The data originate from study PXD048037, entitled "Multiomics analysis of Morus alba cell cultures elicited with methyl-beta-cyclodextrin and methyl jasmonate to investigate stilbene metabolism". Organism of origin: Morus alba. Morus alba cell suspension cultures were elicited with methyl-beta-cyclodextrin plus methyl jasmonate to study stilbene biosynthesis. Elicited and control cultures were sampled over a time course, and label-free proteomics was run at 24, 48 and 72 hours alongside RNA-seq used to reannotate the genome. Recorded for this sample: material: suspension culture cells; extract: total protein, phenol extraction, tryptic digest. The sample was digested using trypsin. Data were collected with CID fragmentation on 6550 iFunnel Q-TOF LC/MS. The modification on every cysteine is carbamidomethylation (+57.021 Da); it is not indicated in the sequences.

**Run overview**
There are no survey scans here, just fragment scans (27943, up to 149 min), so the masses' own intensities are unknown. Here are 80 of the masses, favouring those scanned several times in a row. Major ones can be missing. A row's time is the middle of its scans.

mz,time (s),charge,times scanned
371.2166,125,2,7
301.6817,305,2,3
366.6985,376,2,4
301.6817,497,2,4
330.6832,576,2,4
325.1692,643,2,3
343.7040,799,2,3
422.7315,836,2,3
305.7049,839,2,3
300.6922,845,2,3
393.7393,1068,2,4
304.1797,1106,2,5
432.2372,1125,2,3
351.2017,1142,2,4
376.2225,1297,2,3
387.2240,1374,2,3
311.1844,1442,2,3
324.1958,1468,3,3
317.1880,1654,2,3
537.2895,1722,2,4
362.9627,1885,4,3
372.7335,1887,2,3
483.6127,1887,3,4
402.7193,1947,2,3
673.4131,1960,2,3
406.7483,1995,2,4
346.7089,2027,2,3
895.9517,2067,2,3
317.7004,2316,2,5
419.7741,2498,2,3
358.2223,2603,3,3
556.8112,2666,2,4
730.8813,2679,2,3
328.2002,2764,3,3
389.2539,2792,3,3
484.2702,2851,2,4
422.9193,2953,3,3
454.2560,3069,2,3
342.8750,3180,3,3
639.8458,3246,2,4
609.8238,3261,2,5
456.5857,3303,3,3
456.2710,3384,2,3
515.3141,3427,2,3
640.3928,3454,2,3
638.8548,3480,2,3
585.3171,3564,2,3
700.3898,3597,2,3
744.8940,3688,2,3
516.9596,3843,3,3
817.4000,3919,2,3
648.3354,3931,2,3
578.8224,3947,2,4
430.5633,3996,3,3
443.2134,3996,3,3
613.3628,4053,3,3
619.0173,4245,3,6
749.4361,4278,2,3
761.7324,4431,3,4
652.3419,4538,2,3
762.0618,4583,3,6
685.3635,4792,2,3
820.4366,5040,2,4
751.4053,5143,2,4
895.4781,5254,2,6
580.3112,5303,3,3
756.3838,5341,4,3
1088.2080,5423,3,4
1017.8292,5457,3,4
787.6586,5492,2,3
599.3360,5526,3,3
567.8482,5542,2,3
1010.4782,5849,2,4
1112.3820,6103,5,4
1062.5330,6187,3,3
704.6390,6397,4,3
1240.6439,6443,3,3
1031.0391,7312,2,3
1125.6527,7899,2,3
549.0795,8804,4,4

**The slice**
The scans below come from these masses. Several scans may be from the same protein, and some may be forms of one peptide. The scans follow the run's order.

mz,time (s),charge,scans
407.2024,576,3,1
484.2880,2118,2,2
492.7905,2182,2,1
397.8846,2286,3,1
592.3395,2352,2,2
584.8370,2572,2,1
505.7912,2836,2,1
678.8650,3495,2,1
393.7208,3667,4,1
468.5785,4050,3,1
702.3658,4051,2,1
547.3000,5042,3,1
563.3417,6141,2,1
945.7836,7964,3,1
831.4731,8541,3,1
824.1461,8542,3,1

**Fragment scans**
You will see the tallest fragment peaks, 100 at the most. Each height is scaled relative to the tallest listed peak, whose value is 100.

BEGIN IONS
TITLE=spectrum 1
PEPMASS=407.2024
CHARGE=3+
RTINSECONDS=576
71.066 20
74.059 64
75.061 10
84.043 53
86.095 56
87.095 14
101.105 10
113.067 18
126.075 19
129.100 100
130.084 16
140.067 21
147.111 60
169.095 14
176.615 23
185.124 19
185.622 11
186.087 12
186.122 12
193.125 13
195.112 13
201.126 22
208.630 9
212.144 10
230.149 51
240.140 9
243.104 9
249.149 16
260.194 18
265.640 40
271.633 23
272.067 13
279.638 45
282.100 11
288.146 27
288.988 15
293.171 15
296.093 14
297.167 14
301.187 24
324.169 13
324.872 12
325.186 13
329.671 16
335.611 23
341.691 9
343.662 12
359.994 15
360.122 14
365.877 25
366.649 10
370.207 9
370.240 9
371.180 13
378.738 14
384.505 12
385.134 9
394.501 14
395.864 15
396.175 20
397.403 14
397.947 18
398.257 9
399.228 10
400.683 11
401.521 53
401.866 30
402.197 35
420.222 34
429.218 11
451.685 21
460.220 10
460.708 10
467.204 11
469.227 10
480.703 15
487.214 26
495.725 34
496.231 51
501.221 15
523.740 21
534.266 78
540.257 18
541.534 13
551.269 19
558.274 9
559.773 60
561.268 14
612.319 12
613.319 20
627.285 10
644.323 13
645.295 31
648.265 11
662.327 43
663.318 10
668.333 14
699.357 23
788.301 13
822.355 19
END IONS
Sequence: TKAPCQNCLK [firm, 99%]
Explained peaks: y(1)++ = 74.059, Imm-Q-NH3 = 84.043, Imm-L/I = 86.095, y(1)-H2O+ = 129.100, y(1)-NH3+ = 130.084, y(1)+ = 147.111, b(2)+ = 230.149, y(2)+ = 260.194, b(5)++ = 279.638, b(3)+ = 301.187, b(6)++ = 343.662, b(7)++ = 400.683, p-NH3+++ = 401.521, y(3)+ = 420.222, y(7)-NH3++ = 451.685, b(8)++ = 480.703, y(8)-NH3++ = 487.214, y(8)++ = 495.725, y(4)+ = 534.266, b(5)-H2O+ = 540.257, y(9)-NH3++ = 551.269, b(5)+ = 558.274, y(9)++ = 559.773, y(5)-NH3+ = 645.295, y(5)+ = 662.327, y(6)+ = 822.355

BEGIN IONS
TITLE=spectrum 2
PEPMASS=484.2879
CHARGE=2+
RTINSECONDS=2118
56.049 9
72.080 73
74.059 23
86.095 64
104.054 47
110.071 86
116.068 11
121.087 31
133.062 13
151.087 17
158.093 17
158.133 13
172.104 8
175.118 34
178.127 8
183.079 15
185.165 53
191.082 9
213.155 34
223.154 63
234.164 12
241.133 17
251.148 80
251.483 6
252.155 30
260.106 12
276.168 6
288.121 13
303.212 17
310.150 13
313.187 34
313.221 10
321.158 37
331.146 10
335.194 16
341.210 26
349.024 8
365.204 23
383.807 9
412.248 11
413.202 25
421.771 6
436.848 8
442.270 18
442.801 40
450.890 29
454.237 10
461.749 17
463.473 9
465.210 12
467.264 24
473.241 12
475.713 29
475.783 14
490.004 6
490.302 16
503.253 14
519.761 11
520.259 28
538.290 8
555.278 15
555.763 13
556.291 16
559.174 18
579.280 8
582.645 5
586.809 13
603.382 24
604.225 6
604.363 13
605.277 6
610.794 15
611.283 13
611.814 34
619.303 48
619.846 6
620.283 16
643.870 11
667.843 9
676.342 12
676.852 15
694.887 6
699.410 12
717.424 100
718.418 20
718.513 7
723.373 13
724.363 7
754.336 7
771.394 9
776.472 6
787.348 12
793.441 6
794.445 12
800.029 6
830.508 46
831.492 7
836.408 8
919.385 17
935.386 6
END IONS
Sequence: HLNITLTR [firm, 99%]
Explained peaks: Imm-T = 74.059, Imm-L/I = 86.095, Imm-H = 110.071, y(1)-NH3+ = 158.093, y(1)+ = 175.118, a(2)+ = 223.154, b(2)+ = 251.148, y(2)+ = 276.168, p-NH3++ = 475.783, y(4)+ = 490.302, y(5)+ = 603.382, y(6)-H2O+ = 699.410, y(6)+ = 717.424, b(7)+ = 793.441, y(7)+ = 830.508

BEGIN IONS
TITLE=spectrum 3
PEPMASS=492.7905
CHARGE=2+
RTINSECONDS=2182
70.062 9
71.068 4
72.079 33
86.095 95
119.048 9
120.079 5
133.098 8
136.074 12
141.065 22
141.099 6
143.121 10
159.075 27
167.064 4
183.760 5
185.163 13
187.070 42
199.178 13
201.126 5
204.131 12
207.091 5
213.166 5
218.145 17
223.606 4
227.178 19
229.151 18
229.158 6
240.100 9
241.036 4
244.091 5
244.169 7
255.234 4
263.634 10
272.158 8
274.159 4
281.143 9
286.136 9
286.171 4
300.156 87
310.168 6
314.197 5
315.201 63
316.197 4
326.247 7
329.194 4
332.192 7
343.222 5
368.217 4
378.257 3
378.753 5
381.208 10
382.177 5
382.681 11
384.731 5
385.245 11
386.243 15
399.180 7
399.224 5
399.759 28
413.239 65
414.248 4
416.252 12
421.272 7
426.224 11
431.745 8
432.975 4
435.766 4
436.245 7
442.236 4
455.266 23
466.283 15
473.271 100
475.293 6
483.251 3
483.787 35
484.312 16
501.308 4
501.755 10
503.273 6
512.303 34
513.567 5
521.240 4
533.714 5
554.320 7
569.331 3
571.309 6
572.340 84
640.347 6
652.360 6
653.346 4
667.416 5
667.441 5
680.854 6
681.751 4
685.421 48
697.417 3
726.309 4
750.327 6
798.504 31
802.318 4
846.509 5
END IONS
Sequence: GELLVGTPAK [firm, 99%]
Explained peaks: Imm-P = 70.062, Imm-V = 72.079, Imm-L/I = 86.095, a(2)+ = 159.075, b(2)+ = 187.070, y(2)-NH3+ = 201.126, a(3)+ = 272.158, b(3)+ = 300.156, y(3)+ = 315.201, y(7)++ = 343.222, a(4)+ = 385.245, y(4)-NH3+ = 399.224, y(8)++ = 399.759, b(4)+ = 413.239, y(4)+ = 416.252, y(5)-H2O+ = 455.266, y(5)+ = 473.271, p-H2O++ = 483.787, a(5)+ = 484.312, b(5)+ = 512.303, y(6)-H2O+ = 554.320, b(6)+ = 569.331, y(6)+ = 572.340, b(7)-H2O+ = 652.360, y(7)-H2O+ = 667.416, y(7)+ = 685.421, y(8)+ = 798.504

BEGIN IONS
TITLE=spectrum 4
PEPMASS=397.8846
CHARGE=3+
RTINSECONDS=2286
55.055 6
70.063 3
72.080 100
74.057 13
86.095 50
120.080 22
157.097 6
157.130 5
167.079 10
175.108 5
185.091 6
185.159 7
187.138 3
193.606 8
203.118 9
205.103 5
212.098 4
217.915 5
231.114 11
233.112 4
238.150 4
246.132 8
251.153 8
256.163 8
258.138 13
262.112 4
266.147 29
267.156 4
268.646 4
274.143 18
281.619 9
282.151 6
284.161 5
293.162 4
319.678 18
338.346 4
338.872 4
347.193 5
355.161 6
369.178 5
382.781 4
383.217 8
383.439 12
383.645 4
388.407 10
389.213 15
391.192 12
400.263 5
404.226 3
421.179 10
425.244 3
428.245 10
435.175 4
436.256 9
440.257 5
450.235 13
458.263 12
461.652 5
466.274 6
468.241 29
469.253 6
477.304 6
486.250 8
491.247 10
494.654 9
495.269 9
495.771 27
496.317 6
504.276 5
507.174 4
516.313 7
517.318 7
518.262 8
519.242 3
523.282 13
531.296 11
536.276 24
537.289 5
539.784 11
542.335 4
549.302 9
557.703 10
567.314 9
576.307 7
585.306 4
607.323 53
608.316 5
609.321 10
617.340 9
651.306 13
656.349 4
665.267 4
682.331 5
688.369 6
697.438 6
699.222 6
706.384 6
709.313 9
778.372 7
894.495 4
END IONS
Sequence: TTPSVVAFNQK [firm, 99%]
Explained peaks: Imm-P = 70.063, Imm-V = 72.080, Imm-F = 120.080, a(2)+ = 175.108, b(2)-H2O+ = 185.091, y(2)-NH3+ = 258.138, y(4)++ = 268.646, b(4)-H2O+ = 369.178, y(3)+ = 389.213, b(5)-H2O+ = 468.241, b(5)+ = 486.250, y(9)++ = 495.269, y(4)-NH3+ = 519.242, y(4)+ = 536.276, y(10)-NH3++ = 537.289, b(6)-H2O+ = 567.314, y(5)+ = 607.323, b(7)+ = 656.349, y(6)+ = 706.384

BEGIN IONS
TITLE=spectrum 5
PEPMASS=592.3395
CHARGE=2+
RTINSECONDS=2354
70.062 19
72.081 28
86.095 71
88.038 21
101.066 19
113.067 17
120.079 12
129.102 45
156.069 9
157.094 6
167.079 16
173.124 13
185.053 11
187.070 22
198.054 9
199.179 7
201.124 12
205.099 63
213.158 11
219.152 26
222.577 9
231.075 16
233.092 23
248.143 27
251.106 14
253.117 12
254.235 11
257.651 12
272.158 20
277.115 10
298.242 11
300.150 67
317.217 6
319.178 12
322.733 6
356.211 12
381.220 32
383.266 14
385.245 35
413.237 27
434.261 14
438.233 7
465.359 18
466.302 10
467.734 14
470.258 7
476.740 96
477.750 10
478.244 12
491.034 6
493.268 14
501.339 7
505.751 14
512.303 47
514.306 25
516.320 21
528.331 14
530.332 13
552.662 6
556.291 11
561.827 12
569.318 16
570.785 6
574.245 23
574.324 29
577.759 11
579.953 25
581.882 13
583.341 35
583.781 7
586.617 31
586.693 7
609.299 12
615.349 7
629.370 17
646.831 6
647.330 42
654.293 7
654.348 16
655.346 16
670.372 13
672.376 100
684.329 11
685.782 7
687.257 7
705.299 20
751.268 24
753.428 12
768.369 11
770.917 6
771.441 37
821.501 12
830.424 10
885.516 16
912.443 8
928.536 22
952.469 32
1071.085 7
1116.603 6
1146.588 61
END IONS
Relative to scan 3, the neutral mass is about 199.10 Da heavier. Recurring here: that scan's b(2)+, b(3)+, b(4)+ and b(5)+. Shifted by that mass: scan 3's y(3)+ to 514.306 (y(4)+ here), y(4)+ to 615.349 (y(5)+ here), y(5)+ to 672.376 (y(6)+ here), y(6)+ to 771.441 (y(7)+ here).
Sequence: GELLVGTPAK[Carbamyl]R [good, 90%]
Explained peaks: Imm-V = 72.081, Imm-L/I = 86.095, b(2)+ = 187.070, a(3)+ = 272.158, b(3)+ = 300.150, internal LLVG = 383.266, b(4)+ = 413.237, b(5)+ = 512.303, y(4)+ = 514.306, y(5)+ = 615.349, y(6)-NH3+ = 655.346, b(7)+ = 670.372, y(6)+ = 672.376, y(7)-H2O+ = 753.428, y(7)+ = 771.441

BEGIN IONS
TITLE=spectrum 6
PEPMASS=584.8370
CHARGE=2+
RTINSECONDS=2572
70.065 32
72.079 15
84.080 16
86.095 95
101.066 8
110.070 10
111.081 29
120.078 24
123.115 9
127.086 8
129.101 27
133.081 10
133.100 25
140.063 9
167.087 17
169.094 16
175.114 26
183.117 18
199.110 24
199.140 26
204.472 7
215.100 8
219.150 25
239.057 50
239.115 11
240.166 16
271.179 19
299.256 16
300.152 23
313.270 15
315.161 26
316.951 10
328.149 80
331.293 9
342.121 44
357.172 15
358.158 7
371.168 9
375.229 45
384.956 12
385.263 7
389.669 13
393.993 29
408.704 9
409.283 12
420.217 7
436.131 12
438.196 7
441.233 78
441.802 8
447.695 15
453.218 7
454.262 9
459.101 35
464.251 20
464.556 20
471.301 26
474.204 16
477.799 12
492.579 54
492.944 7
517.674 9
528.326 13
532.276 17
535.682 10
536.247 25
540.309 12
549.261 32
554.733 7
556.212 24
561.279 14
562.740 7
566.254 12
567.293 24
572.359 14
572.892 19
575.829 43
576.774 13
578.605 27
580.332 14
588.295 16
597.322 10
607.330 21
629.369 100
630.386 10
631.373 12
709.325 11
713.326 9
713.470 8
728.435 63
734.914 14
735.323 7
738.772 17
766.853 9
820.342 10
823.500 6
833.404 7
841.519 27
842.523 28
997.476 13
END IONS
Sequence: [Formyl]-GELLVGTPAKR [good, 85%]; alternatively other [speculative, 15%]
Explained peaks: Imm-P = 70.065, Imm-V = 72.079, Imm-K-NH3 = 84.080, Imm-L/I = 86.095, a(3)+ = 300.152, b(3)+ = 328.149, b(4)+ = 441.233, y(4)+ = 471.301, y(9)++ = 477.799, b(5)+ = 540.309, p-H2O++ = 575.829, b(6)+ = 597.322, y(6)+ = 629.369, y(7)+ = 728.435, y(8)-H2O+ = 823.500, y(8)+ = 841.519, y(8)+ iso1 = 842.523

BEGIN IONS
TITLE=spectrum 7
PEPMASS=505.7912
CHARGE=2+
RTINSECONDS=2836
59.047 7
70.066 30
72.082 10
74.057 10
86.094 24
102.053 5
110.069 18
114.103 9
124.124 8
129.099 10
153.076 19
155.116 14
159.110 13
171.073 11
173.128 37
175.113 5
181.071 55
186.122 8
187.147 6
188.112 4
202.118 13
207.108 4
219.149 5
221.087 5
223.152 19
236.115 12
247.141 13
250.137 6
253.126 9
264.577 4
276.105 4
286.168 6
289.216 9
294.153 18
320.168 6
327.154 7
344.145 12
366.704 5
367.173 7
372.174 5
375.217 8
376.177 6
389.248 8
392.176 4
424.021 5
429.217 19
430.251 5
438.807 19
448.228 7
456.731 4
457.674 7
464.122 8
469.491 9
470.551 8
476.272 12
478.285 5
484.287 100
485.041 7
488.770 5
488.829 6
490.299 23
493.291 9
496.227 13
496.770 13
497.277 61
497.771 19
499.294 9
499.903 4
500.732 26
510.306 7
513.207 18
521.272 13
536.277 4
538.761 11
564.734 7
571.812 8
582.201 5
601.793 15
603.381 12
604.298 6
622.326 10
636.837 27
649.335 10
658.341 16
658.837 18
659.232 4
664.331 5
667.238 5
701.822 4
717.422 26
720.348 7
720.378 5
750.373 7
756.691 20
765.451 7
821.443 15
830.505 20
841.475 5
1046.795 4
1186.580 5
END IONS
Relative to scan 2, this peptide measures about 43.01 Da heavier. The peaks in common include scan 2's y(4)+, y(5)+, y(6)+ and y(7)+. Moved by the same mass: that scan's b(2)+ to 294.153.
Sequence: [Carbamyl]-HLNITLTR [good, 90%]
Explained peaks: Imm-L/I = 86.094, Imm-H = 110.069, a(1)+ = 153.076, b(1)+ = 181.071, b(2)+ = 294.153, y(3)+ = 389.248, y(4)+ = 490.299, p-NH3++ = 497.277, b(4)+ = 521.272, y(5)+ = 603.381, b(5)+ = 622.326, y(6)+ = 717.422, y(7)+ = 830.505

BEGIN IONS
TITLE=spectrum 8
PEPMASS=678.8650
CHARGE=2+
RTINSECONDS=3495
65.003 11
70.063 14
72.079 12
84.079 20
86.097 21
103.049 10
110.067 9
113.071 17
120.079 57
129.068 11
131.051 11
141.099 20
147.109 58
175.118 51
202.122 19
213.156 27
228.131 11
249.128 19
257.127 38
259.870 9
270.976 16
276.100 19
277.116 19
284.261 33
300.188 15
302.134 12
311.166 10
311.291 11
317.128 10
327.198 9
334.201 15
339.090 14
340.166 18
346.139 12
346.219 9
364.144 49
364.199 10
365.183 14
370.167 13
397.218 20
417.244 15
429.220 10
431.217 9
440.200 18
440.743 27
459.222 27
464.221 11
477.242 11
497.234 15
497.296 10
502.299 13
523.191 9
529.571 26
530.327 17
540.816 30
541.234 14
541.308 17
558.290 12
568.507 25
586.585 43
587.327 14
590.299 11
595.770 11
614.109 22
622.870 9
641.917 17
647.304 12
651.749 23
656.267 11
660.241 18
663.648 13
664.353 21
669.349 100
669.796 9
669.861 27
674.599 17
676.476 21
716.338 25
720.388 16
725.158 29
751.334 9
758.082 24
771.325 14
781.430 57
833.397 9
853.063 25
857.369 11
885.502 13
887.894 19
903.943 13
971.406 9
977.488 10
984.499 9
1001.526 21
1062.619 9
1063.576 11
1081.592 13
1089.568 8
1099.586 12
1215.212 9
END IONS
Sequence: FESLVNHLIER [firm, 99%]
Explained peaks: Imm-V = 72.079, Imm-L/I = 86.097, Imm-F = 120.079, y(1)+ = 175.118, a(2)+ = 249.128, b(2)+ = 277.116, internal SLV = 300.188, y(5)++ = 334.201, b(3)-H2O+ = 346.139, b(3)+ = 364.144, y(3)+ = 417.244, b(4)-H2O+ = 459.222, b(4)+ = 477.242, y(8)++ = 497.296, y(4)+ = 530.327, y(9)++ = 540.816, b(5)-H2O+ = 558.290, p-H2O++ = 669.861, y(6)+ = 781.430, y(9)-H2O+ = 1062.619, y(9)-NH3+ = 1063.576

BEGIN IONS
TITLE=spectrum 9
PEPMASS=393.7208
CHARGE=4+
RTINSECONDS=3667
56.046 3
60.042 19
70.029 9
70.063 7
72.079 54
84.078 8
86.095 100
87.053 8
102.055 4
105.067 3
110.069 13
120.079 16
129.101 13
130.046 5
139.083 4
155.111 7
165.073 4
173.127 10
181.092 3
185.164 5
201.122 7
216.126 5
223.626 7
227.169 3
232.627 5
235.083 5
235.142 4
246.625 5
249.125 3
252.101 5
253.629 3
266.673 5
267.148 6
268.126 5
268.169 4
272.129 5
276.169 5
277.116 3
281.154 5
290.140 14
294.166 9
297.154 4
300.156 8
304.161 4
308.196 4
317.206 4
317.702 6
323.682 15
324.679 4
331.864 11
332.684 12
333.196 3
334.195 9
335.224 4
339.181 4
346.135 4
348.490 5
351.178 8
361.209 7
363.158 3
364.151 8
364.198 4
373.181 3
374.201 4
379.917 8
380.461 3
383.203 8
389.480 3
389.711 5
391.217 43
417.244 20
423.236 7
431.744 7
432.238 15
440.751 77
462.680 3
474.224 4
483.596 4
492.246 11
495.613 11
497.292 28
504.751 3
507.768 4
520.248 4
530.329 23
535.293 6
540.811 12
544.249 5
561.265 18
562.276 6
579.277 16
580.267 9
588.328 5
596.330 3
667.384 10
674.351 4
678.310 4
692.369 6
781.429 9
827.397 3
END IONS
Relative to scan 8, the neutral mass is about 215.14 Da heavier. Shared peaks include that scan's y(3)+, y(4)+, y(5)++, y(6)+, y(8)++ and y(9)++. Moved by the same mass: that scan's b(2)+ to 492.246 (b(4)+ here), b(3)+ to 579.277 (b(5)+ here), b(4)+ to 692.369 (b(6)+ here).
Sequence: SKFESLVNHLIER [firm, 99%]
Explained peaks: Imm-V = 72.079, Imm-L/I = 86.095, Imm-E = 102.055, Imm-H = 110.069, Imm-F = 120.079, internal SL-CO = 173.127, internal SL = 201.122, b(4)++ = 246.625, internal KF = 276.169, internal FE = 277.116, b(5)++ = 290.140, y(7)+++ = 294.166, y(2)+ = 304.161, y(8)+++ = 331.864, y(5)++ = 334.195, internal FES-H2O = 346.135, internal VNH = 351.178, internal FES = 364.151, y(6)++ = 391.217, y(3)+ = 417.244, y(7)-H2O++ = 431.744, y(7)-NH3++ = 432.238, y(7)++ = 440.751, b(4)-H2O+ = 474.224, b(4)+ = 492.246, y(12)+++ = 495.613, y(8)++ = 497.292, y(4)+ = 530.329, y(9)++ = 540.811, b(5)-H2O+ = 561.265, b(5)+ = 579.277, y(10)-H2O++ = 596.330, y(5)+ = 667.384, b(6)-H2O+ = 674.351, b(6)+ = 692.369, y(6)+ = 781.429

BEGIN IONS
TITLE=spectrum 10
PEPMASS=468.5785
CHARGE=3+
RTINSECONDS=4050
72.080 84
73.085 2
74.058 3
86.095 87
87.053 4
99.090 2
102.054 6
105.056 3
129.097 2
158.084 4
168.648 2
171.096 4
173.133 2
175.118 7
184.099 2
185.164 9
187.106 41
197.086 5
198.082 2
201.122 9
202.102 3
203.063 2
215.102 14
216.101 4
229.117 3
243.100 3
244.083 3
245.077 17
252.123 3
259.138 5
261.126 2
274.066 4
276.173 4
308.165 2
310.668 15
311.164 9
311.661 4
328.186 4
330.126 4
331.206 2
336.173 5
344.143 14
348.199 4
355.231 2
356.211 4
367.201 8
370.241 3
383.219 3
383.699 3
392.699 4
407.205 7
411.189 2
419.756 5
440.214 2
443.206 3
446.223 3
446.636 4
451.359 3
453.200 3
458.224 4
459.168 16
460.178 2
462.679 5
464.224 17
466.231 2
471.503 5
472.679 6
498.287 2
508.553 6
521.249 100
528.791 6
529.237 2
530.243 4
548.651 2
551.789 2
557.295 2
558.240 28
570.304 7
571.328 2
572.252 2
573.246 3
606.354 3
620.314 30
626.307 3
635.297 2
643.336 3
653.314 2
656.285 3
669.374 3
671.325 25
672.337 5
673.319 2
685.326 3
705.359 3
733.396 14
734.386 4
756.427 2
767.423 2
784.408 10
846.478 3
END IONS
Sequence: DVDEVLLVGGMTR [firm, 99%]
Explained peaks: Imm-V = 72.080, Imm-V iso1 = 73.085, Imm-L/I = 86.095, Imm-E = 102.054, y(1)+ = 175.118, a(2)+ = 187.106, internal EV-CO = 201.122, b(2)+ = 215.102, internal EV = 229.117, internal DE = 245.077, y(5)-H2O++ = 252.123, y(2)-NH3+ = 259.138, y(5)++ = 261.126, y(6)++ = 310.668, b(3)+ = 330.126, internal VDE = 344.143, y(7)++ = 367.201, y(3)+ = 407.205, y(4)-H2O+ = 446.223, b(4)+ = 459.168, y(4)+ = 464.224, y(5)+ = 521.249, y(10)-H2O++ = 528.791, a(5)+ = 530.243, b(5)+ = 558.240, y(6)+ = 620.314, b(6)-H2O+ = 653.314, b(6)+ = 671.325, y(7)+ = 733.396, b(7)+ = 784.408, y(8)+ = 846.478

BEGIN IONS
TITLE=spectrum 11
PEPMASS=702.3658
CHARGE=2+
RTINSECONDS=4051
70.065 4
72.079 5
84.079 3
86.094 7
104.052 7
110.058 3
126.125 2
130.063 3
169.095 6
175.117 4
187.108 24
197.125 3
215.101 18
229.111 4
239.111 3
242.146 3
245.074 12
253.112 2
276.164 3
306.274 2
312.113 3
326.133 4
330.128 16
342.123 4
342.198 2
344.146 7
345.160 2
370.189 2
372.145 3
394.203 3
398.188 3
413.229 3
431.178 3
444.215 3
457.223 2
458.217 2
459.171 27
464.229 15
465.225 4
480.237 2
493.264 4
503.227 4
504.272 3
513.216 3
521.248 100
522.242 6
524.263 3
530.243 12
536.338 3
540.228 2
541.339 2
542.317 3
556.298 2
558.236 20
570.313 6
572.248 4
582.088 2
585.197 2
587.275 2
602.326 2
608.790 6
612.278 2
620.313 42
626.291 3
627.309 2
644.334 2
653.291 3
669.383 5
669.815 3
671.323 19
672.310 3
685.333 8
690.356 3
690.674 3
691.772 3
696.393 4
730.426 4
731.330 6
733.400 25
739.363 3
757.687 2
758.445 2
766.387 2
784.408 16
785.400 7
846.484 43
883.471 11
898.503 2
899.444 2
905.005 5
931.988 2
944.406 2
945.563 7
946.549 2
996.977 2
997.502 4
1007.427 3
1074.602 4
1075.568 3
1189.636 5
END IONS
The same neutral mass as scan 10, in a different charge state and at about the same time. Shared peaks include scan 10's b(6)+, b(7)+, y(1)+, y(4)+, y(5)+, y(6)+, y(7)+ and y(8)+.
Sequence: DVDEVLLVGGMTR [firm, 99%]
Explained peaks: Imm-V = 72.079, Imm-L/I = 86.094, Imm-M = 104.052, y(1)+ = 175.117, a(2)+ = 187.108, b(2)+ = 215.101, internal DE = 245.074, y(2)+ = 276.164, b(3)-H2O+ = 312.113, internal VDE-H2O = 326.133, b(3)+ = 330.128, internal VDE = 344.146, internal VGGM = 345.160, a(4)+ = 431.178, b(4)+ = 459.171, y(4)+ = 464.229, y(5)+ = 521.248, a(5)+ = 530.243, b(5)-H2O+ = 540.228, b(5)+ = 558.236, y(6)+ = 620.313, b(6)+ = 671.323, y(7)+ = 733.400, b(7)-H2O+ = 766.387, b(7)+ = 784.408, y(8)+ = 846.484, b(8)+ = 883.471, y(9)+ = 945.563, b(10)+ = 997.502, y(10)+ = 1074.602, y(11)+ = 1189.636

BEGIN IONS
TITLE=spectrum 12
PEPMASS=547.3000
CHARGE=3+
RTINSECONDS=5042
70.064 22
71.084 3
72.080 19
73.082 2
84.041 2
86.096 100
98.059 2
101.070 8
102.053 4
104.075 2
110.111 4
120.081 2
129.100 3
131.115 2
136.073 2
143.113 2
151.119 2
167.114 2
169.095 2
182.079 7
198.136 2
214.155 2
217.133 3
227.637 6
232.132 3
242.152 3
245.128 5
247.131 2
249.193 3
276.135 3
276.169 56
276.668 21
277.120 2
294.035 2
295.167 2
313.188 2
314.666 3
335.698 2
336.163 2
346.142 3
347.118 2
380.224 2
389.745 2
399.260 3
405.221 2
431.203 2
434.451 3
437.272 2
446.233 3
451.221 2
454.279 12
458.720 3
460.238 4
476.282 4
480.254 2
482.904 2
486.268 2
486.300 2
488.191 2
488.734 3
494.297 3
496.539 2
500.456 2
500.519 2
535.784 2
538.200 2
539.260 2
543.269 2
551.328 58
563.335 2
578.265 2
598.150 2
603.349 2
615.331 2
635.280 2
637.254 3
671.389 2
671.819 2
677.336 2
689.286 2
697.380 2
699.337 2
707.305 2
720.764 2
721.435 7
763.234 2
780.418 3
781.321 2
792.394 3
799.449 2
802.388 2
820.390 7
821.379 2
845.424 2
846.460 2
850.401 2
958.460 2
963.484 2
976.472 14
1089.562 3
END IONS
Sequence: MLGEFELVGIPPAPR[Methyl] [good, 85%]; alternatively other [speculative, 15%]
Explained peaks: Imm-P = 70.064, Imm-V = 72.080, Imm-L/I = 86.096, Imm-F = 120.081, a(2)+ = 217.133, b(2)+ = 245.128, y(5)++ = 276.169, internal EF = 277.120, b(4)+ = 431.203, y(4)+ = 454.279, y(5)+ = 551.328, b(5)+ = 578.265, b(6)-H2O+ = 689.286, b(6)+ = 707.305, y(7)+ = 721.435, a(7)+ = 792.394, b(7)-H2O+ = 802.388, b(7)+ = 820.390, b(9)-H2O+ = 958.460, b(9)+ = 976.472, b(10)+ = 1089.562

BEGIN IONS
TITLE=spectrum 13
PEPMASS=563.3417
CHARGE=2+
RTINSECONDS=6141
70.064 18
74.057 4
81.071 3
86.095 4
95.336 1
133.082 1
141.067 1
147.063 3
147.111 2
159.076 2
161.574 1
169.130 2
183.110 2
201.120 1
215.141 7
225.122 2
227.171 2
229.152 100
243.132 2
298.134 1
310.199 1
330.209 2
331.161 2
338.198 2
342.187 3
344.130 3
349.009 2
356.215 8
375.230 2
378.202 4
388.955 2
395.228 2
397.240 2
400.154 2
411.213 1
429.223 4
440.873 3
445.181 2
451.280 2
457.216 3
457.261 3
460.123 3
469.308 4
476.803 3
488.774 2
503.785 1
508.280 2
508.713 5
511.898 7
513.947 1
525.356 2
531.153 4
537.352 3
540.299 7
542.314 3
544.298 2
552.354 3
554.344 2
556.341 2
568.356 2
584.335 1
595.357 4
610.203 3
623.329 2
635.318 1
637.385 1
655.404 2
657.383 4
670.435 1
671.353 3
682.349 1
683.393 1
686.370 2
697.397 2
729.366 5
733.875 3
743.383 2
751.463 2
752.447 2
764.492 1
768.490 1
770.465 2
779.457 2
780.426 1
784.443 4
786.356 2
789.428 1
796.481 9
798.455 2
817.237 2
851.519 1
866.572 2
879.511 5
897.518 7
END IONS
Sequence: ELLLLDVTPL [good, 95%]
Explained peaks: Imm-P = 70.064, Imm-L/I = 86.095, a(2)+ = 215.141, b(2)-H2O+ = 225.122, y(2)+ = 229.152, b(2)+ = 243.132, y(3)+ = 330.209, b(3)+ = 356.215, b(4)+ = 469.308, y(5)+ = 544.298, p-H2O++ = 554.344, y(6)+ = 657.383, y(7)-H2O+ = 752.447, a(7)+ = 768.490, y(7)+ = 770.465, b(7)+ = 796.481, b(8)-H2O+ = 879.511, b(8)+ = 897.518

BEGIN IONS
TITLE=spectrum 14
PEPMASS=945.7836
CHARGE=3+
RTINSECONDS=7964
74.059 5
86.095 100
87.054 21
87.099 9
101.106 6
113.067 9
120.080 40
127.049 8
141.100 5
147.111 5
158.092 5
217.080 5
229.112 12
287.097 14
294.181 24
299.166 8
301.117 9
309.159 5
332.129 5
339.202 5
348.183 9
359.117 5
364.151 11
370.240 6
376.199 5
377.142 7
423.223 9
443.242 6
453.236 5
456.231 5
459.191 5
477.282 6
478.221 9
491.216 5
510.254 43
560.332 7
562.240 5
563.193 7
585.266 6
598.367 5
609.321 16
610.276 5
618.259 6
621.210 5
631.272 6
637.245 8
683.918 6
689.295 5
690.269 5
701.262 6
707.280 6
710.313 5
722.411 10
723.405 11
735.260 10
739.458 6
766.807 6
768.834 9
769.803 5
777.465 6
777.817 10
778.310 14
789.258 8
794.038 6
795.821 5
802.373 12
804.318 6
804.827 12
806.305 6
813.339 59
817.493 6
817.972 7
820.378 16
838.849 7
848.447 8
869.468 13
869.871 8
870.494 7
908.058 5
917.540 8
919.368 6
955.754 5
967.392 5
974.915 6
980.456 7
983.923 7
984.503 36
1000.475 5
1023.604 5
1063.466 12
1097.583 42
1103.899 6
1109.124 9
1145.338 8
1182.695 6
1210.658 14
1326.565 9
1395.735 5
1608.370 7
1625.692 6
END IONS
Sequence: ATNGDTFLGGEDFDNALLDFLVSEFK [firm, 99%]
Explained peaks: y(1)++ = 74.059, Imm-L/I = 86.095, Imm-N = 87.054, Imm-L/I iso1 = 87.099, Imm-K = 101.106, Imm-F = 120.080, y(1)+ = 147.111, internal DT = 217.080, internal NGD = 287.097, y(2)+ = 294.181, internal GGED = 359.117, internal DTF = 364.151, internal FDN = 377.142, y(3)+ = 423.223, b(5)+ = 459.191, y(4)+ = 510.254, y(5)+ = 609.321, b(7)-H2O+ = 689.295, b(7)-NH3+ = 690.269, y(6)+ = 722.411, b(8)-H2O+ = 802.373, b(8)+ = 820.378, y(7)+ = 869.468, y(8)+ = 984.503, b(11)+ = 1063.466, y(9)+ = 1097.583, y(10)+ = 1210.658, y(12)+ = 1395.735, b(16)+ = 1625.692

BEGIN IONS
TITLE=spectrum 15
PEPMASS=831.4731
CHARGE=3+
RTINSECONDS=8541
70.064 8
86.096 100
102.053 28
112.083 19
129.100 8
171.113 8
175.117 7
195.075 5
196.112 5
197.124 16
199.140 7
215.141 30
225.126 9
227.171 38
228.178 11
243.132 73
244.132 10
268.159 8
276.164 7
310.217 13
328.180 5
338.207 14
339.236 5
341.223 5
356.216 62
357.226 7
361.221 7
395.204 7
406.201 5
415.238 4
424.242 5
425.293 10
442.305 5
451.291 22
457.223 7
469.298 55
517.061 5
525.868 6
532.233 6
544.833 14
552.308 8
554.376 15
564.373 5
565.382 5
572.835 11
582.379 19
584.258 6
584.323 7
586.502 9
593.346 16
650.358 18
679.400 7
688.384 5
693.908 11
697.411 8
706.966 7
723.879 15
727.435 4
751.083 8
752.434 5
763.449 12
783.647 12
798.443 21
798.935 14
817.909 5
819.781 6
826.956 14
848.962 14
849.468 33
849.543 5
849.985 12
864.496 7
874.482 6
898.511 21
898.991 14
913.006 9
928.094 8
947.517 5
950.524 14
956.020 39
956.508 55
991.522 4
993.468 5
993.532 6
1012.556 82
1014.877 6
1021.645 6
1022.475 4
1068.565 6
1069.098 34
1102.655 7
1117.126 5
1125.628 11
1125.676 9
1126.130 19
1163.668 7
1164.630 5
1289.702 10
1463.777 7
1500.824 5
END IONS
Relative to scan 13, this peptide measures about 1366.73 Da heavier. The peaks in common include scan 13's b(2)+, b(3)+ and b(4)+.
Sequence: ELLLLDVTPLSLGIETLGGIFTR with a sodium ion in place of a proton (+21.982 Da) (unlocalised) [good, 90%]
Explained peaks: Imm-P = 70.064, Imm-L/I = 86.096, a(1)+ = 102.053, internal LG = 171.113, y(1)+ = 175.117, a(2)+ = 215.141, b(2)-H2O+ = 225.126, b(2)+ = 243.132, y(2)+ = 276.164, b(3)-H2O+ = 338.207, b(3)+ = 356.216, y(3)-NH3+ = 406.201, y(8)-NH3++ = 424.242, b(4)-H2O+ = 451.291, b(4)+ = 469.298, b(5)-H2O+ = 564.373, b(5)+ = 582.379, y(5)+ = 593.346, y(6)+ = 650.358, b(6)-H2O+ = 679.400, b(6)+ = 697.411, y(7)+ = 763.449, y(15)++ = 798.443, y(16)++ = 848.962, y(8)+ = 864.496, y(17)++ = 898.511, y(18)-NH3++ = 947.517, y(18)++ = 956.020, y(19)++ = 1012.556, y(20)++ = 1069.098, y(21)-NH3++ = 1117.126, y(21)++ = 1125.628, y(21)++ iso1 = 1126.130

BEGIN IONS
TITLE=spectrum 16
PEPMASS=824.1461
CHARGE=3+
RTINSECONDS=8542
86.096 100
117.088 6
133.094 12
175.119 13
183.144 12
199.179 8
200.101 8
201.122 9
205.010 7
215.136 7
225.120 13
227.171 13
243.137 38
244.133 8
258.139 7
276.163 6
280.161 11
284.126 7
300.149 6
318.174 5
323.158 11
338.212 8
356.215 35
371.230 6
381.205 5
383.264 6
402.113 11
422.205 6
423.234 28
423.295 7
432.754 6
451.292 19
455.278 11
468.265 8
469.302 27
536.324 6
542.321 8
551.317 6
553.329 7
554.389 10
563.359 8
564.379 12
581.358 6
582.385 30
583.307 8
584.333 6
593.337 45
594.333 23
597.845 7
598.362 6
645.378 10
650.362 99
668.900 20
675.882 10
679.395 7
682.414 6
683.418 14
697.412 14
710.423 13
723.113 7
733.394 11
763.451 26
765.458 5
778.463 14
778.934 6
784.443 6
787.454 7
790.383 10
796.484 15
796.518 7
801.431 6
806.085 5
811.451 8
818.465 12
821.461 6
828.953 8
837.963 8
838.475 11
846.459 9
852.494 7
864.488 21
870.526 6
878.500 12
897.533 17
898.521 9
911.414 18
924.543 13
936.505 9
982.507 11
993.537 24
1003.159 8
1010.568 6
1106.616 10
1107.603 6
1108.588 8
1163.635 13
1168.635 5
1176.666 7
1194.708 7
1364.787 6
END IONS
Compared with scan 15, this peptide measures about 21.98 Da lighter. Recurring here: scan 15's b(5)+, b(6)+, y(1)+, y(2)+, y(5)+, y(6)+, y(7)+ and y(8)+. Moved by the same mass, divided by the ion's charge: that scan's y(15)++ to 787.454, y(16)++ to 837.963.
Sequence: ELLLLDVTPLSLGIETLGGIFTR [firm, 99%]
Explained peaks: Imm-L/I = 86.096, y(1)+ = 175.119, internal VT = 201.122, a(2)+ = 215.136, b(2)-H2O+ = 225.120, b(2)+ = 243.137, y(2)+ = 276.163, b(3)-H2O+ = 338.212, b(3)+ = 356.215, internal LSLG = 371.230, y(3)+ = 423.234, y(8)++ = 432.754, b(4)-H2O+ = 451.292, b(4)+ = 469.302, y(4)+ = 536.324, a(5)+ = 554.389, b(5)-H2O+ = 564.379, b(5)+ = 582.385, y(5)+ = 593.337, y(6)+ = 650.362, b(6)-H2O+ = 679.395, b(6)+ = 697.412, y(7)+ = 763.451, b(7)-H2O+ = 778.463, y(15)-NH3++ = 778.934, y(15)++ = 787.454, b(7)+ = 796.484, p-NH3+++ = 818.465, y(16)++ = 837.963, y(8)+ = 864.488, y(17)-H2O++ = 878.500, b(8)+ = 897.533, y(18)-NH3++ = 936.505, y(9)+ = 993.537, y(10)+ = 1106.616, y(11)+ = 1163.635, b(11)-H2O+ = 1176.666, b(11)+ = 1194.708, b(13)+ = 1364.787

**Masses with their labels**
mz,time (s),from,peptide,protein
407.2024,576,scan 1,TKAPCQNCLK,"Heat shock 70 kDa protein, mitochondrial (W9SKK5)"
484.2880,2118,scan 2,HLNITLTR,"Heat shock 70 kDa protein, mitochondrial (W9SKK5)"
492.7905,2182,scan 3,GELLVGTPAK,"Heat shock 70 kDa protein, mitochondrial (W9SKK5)"
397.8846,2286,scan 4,TTPSVVAFNQK,"Heat shock 70 kDa protein, mitochondrial (W9SKK5)"
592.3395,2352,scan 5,GELLVGTPAK[Carbamyl]R,"Heat shock 70 kDa protein, mitochondrial (W9SKK5)"
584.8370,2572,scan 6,[Formyl]-GELLVGTPAKR,"Heat shock 70 kDa protein, mitochondrial (W9SKK5)"
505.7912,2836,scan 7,[Carbamyl]-HLNITLTR,"Heat shock 70 kDa protein, mitochondrial (W9SKK5)"
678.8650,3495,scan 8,FESLVNHLIER,"Heat shock 70 kDa protein, mitochondrial (W9SKK5)"
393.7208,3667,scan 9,SKFESLVNHLIER,"Heat shock 70 kDa protein, mitochondrial (W9SKK5)"
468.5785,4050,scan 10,DVDEVLLVGGMTR,"Heat shock 70 kDa protein, mitochondrial (W9SKK5)"
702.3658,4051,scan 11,DVDEVLLVGGMTR,"Heat shock 70 kDa protein, mitochondrial (W9SKK5)"
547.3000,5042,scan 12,MLGEFELVGIPPAPR[Methyl],"Heat shock 70 kDa protein, mitochondrial (W9SKK5)"
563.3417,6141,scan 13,ELLLLDVTPL,"Heat shock 70 kDa protein, mitochondrial (W9SKK5)"
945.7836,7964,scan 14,ATNGDTFLGGEDFDNALLDFLVSEFK,"Heat shock 70 kDa protein, mitochondrial (W9SKK5)"
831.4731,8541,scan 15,ELLLLDVTPLSLGIETLGGIFTR + a sodium ion in place of a proton (+21.982 Da) (site open),"Heat shock 70 kDa protein, mitochondrial (W9SKK5)"
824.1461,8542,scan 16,ELLLLDVTPLSLGIETLGGIFTR,"Heat shock 70 kDa protein, mitochondrial (W9SKK5)"

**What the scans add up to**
- Scans 1, 2, 3, 4, 5, 6, 7, 8, 9, 10, 11, 12, 13, 14, 15 and 16: 12 peptides of Heat shock 70 kDa protein, mitochondrial (L484_014800, W9SKK5, Morus notabilis). These scans cover residues 86-107, 258-283, 333-363, 371-383, 426-448 and 491-505 of its 669 residues.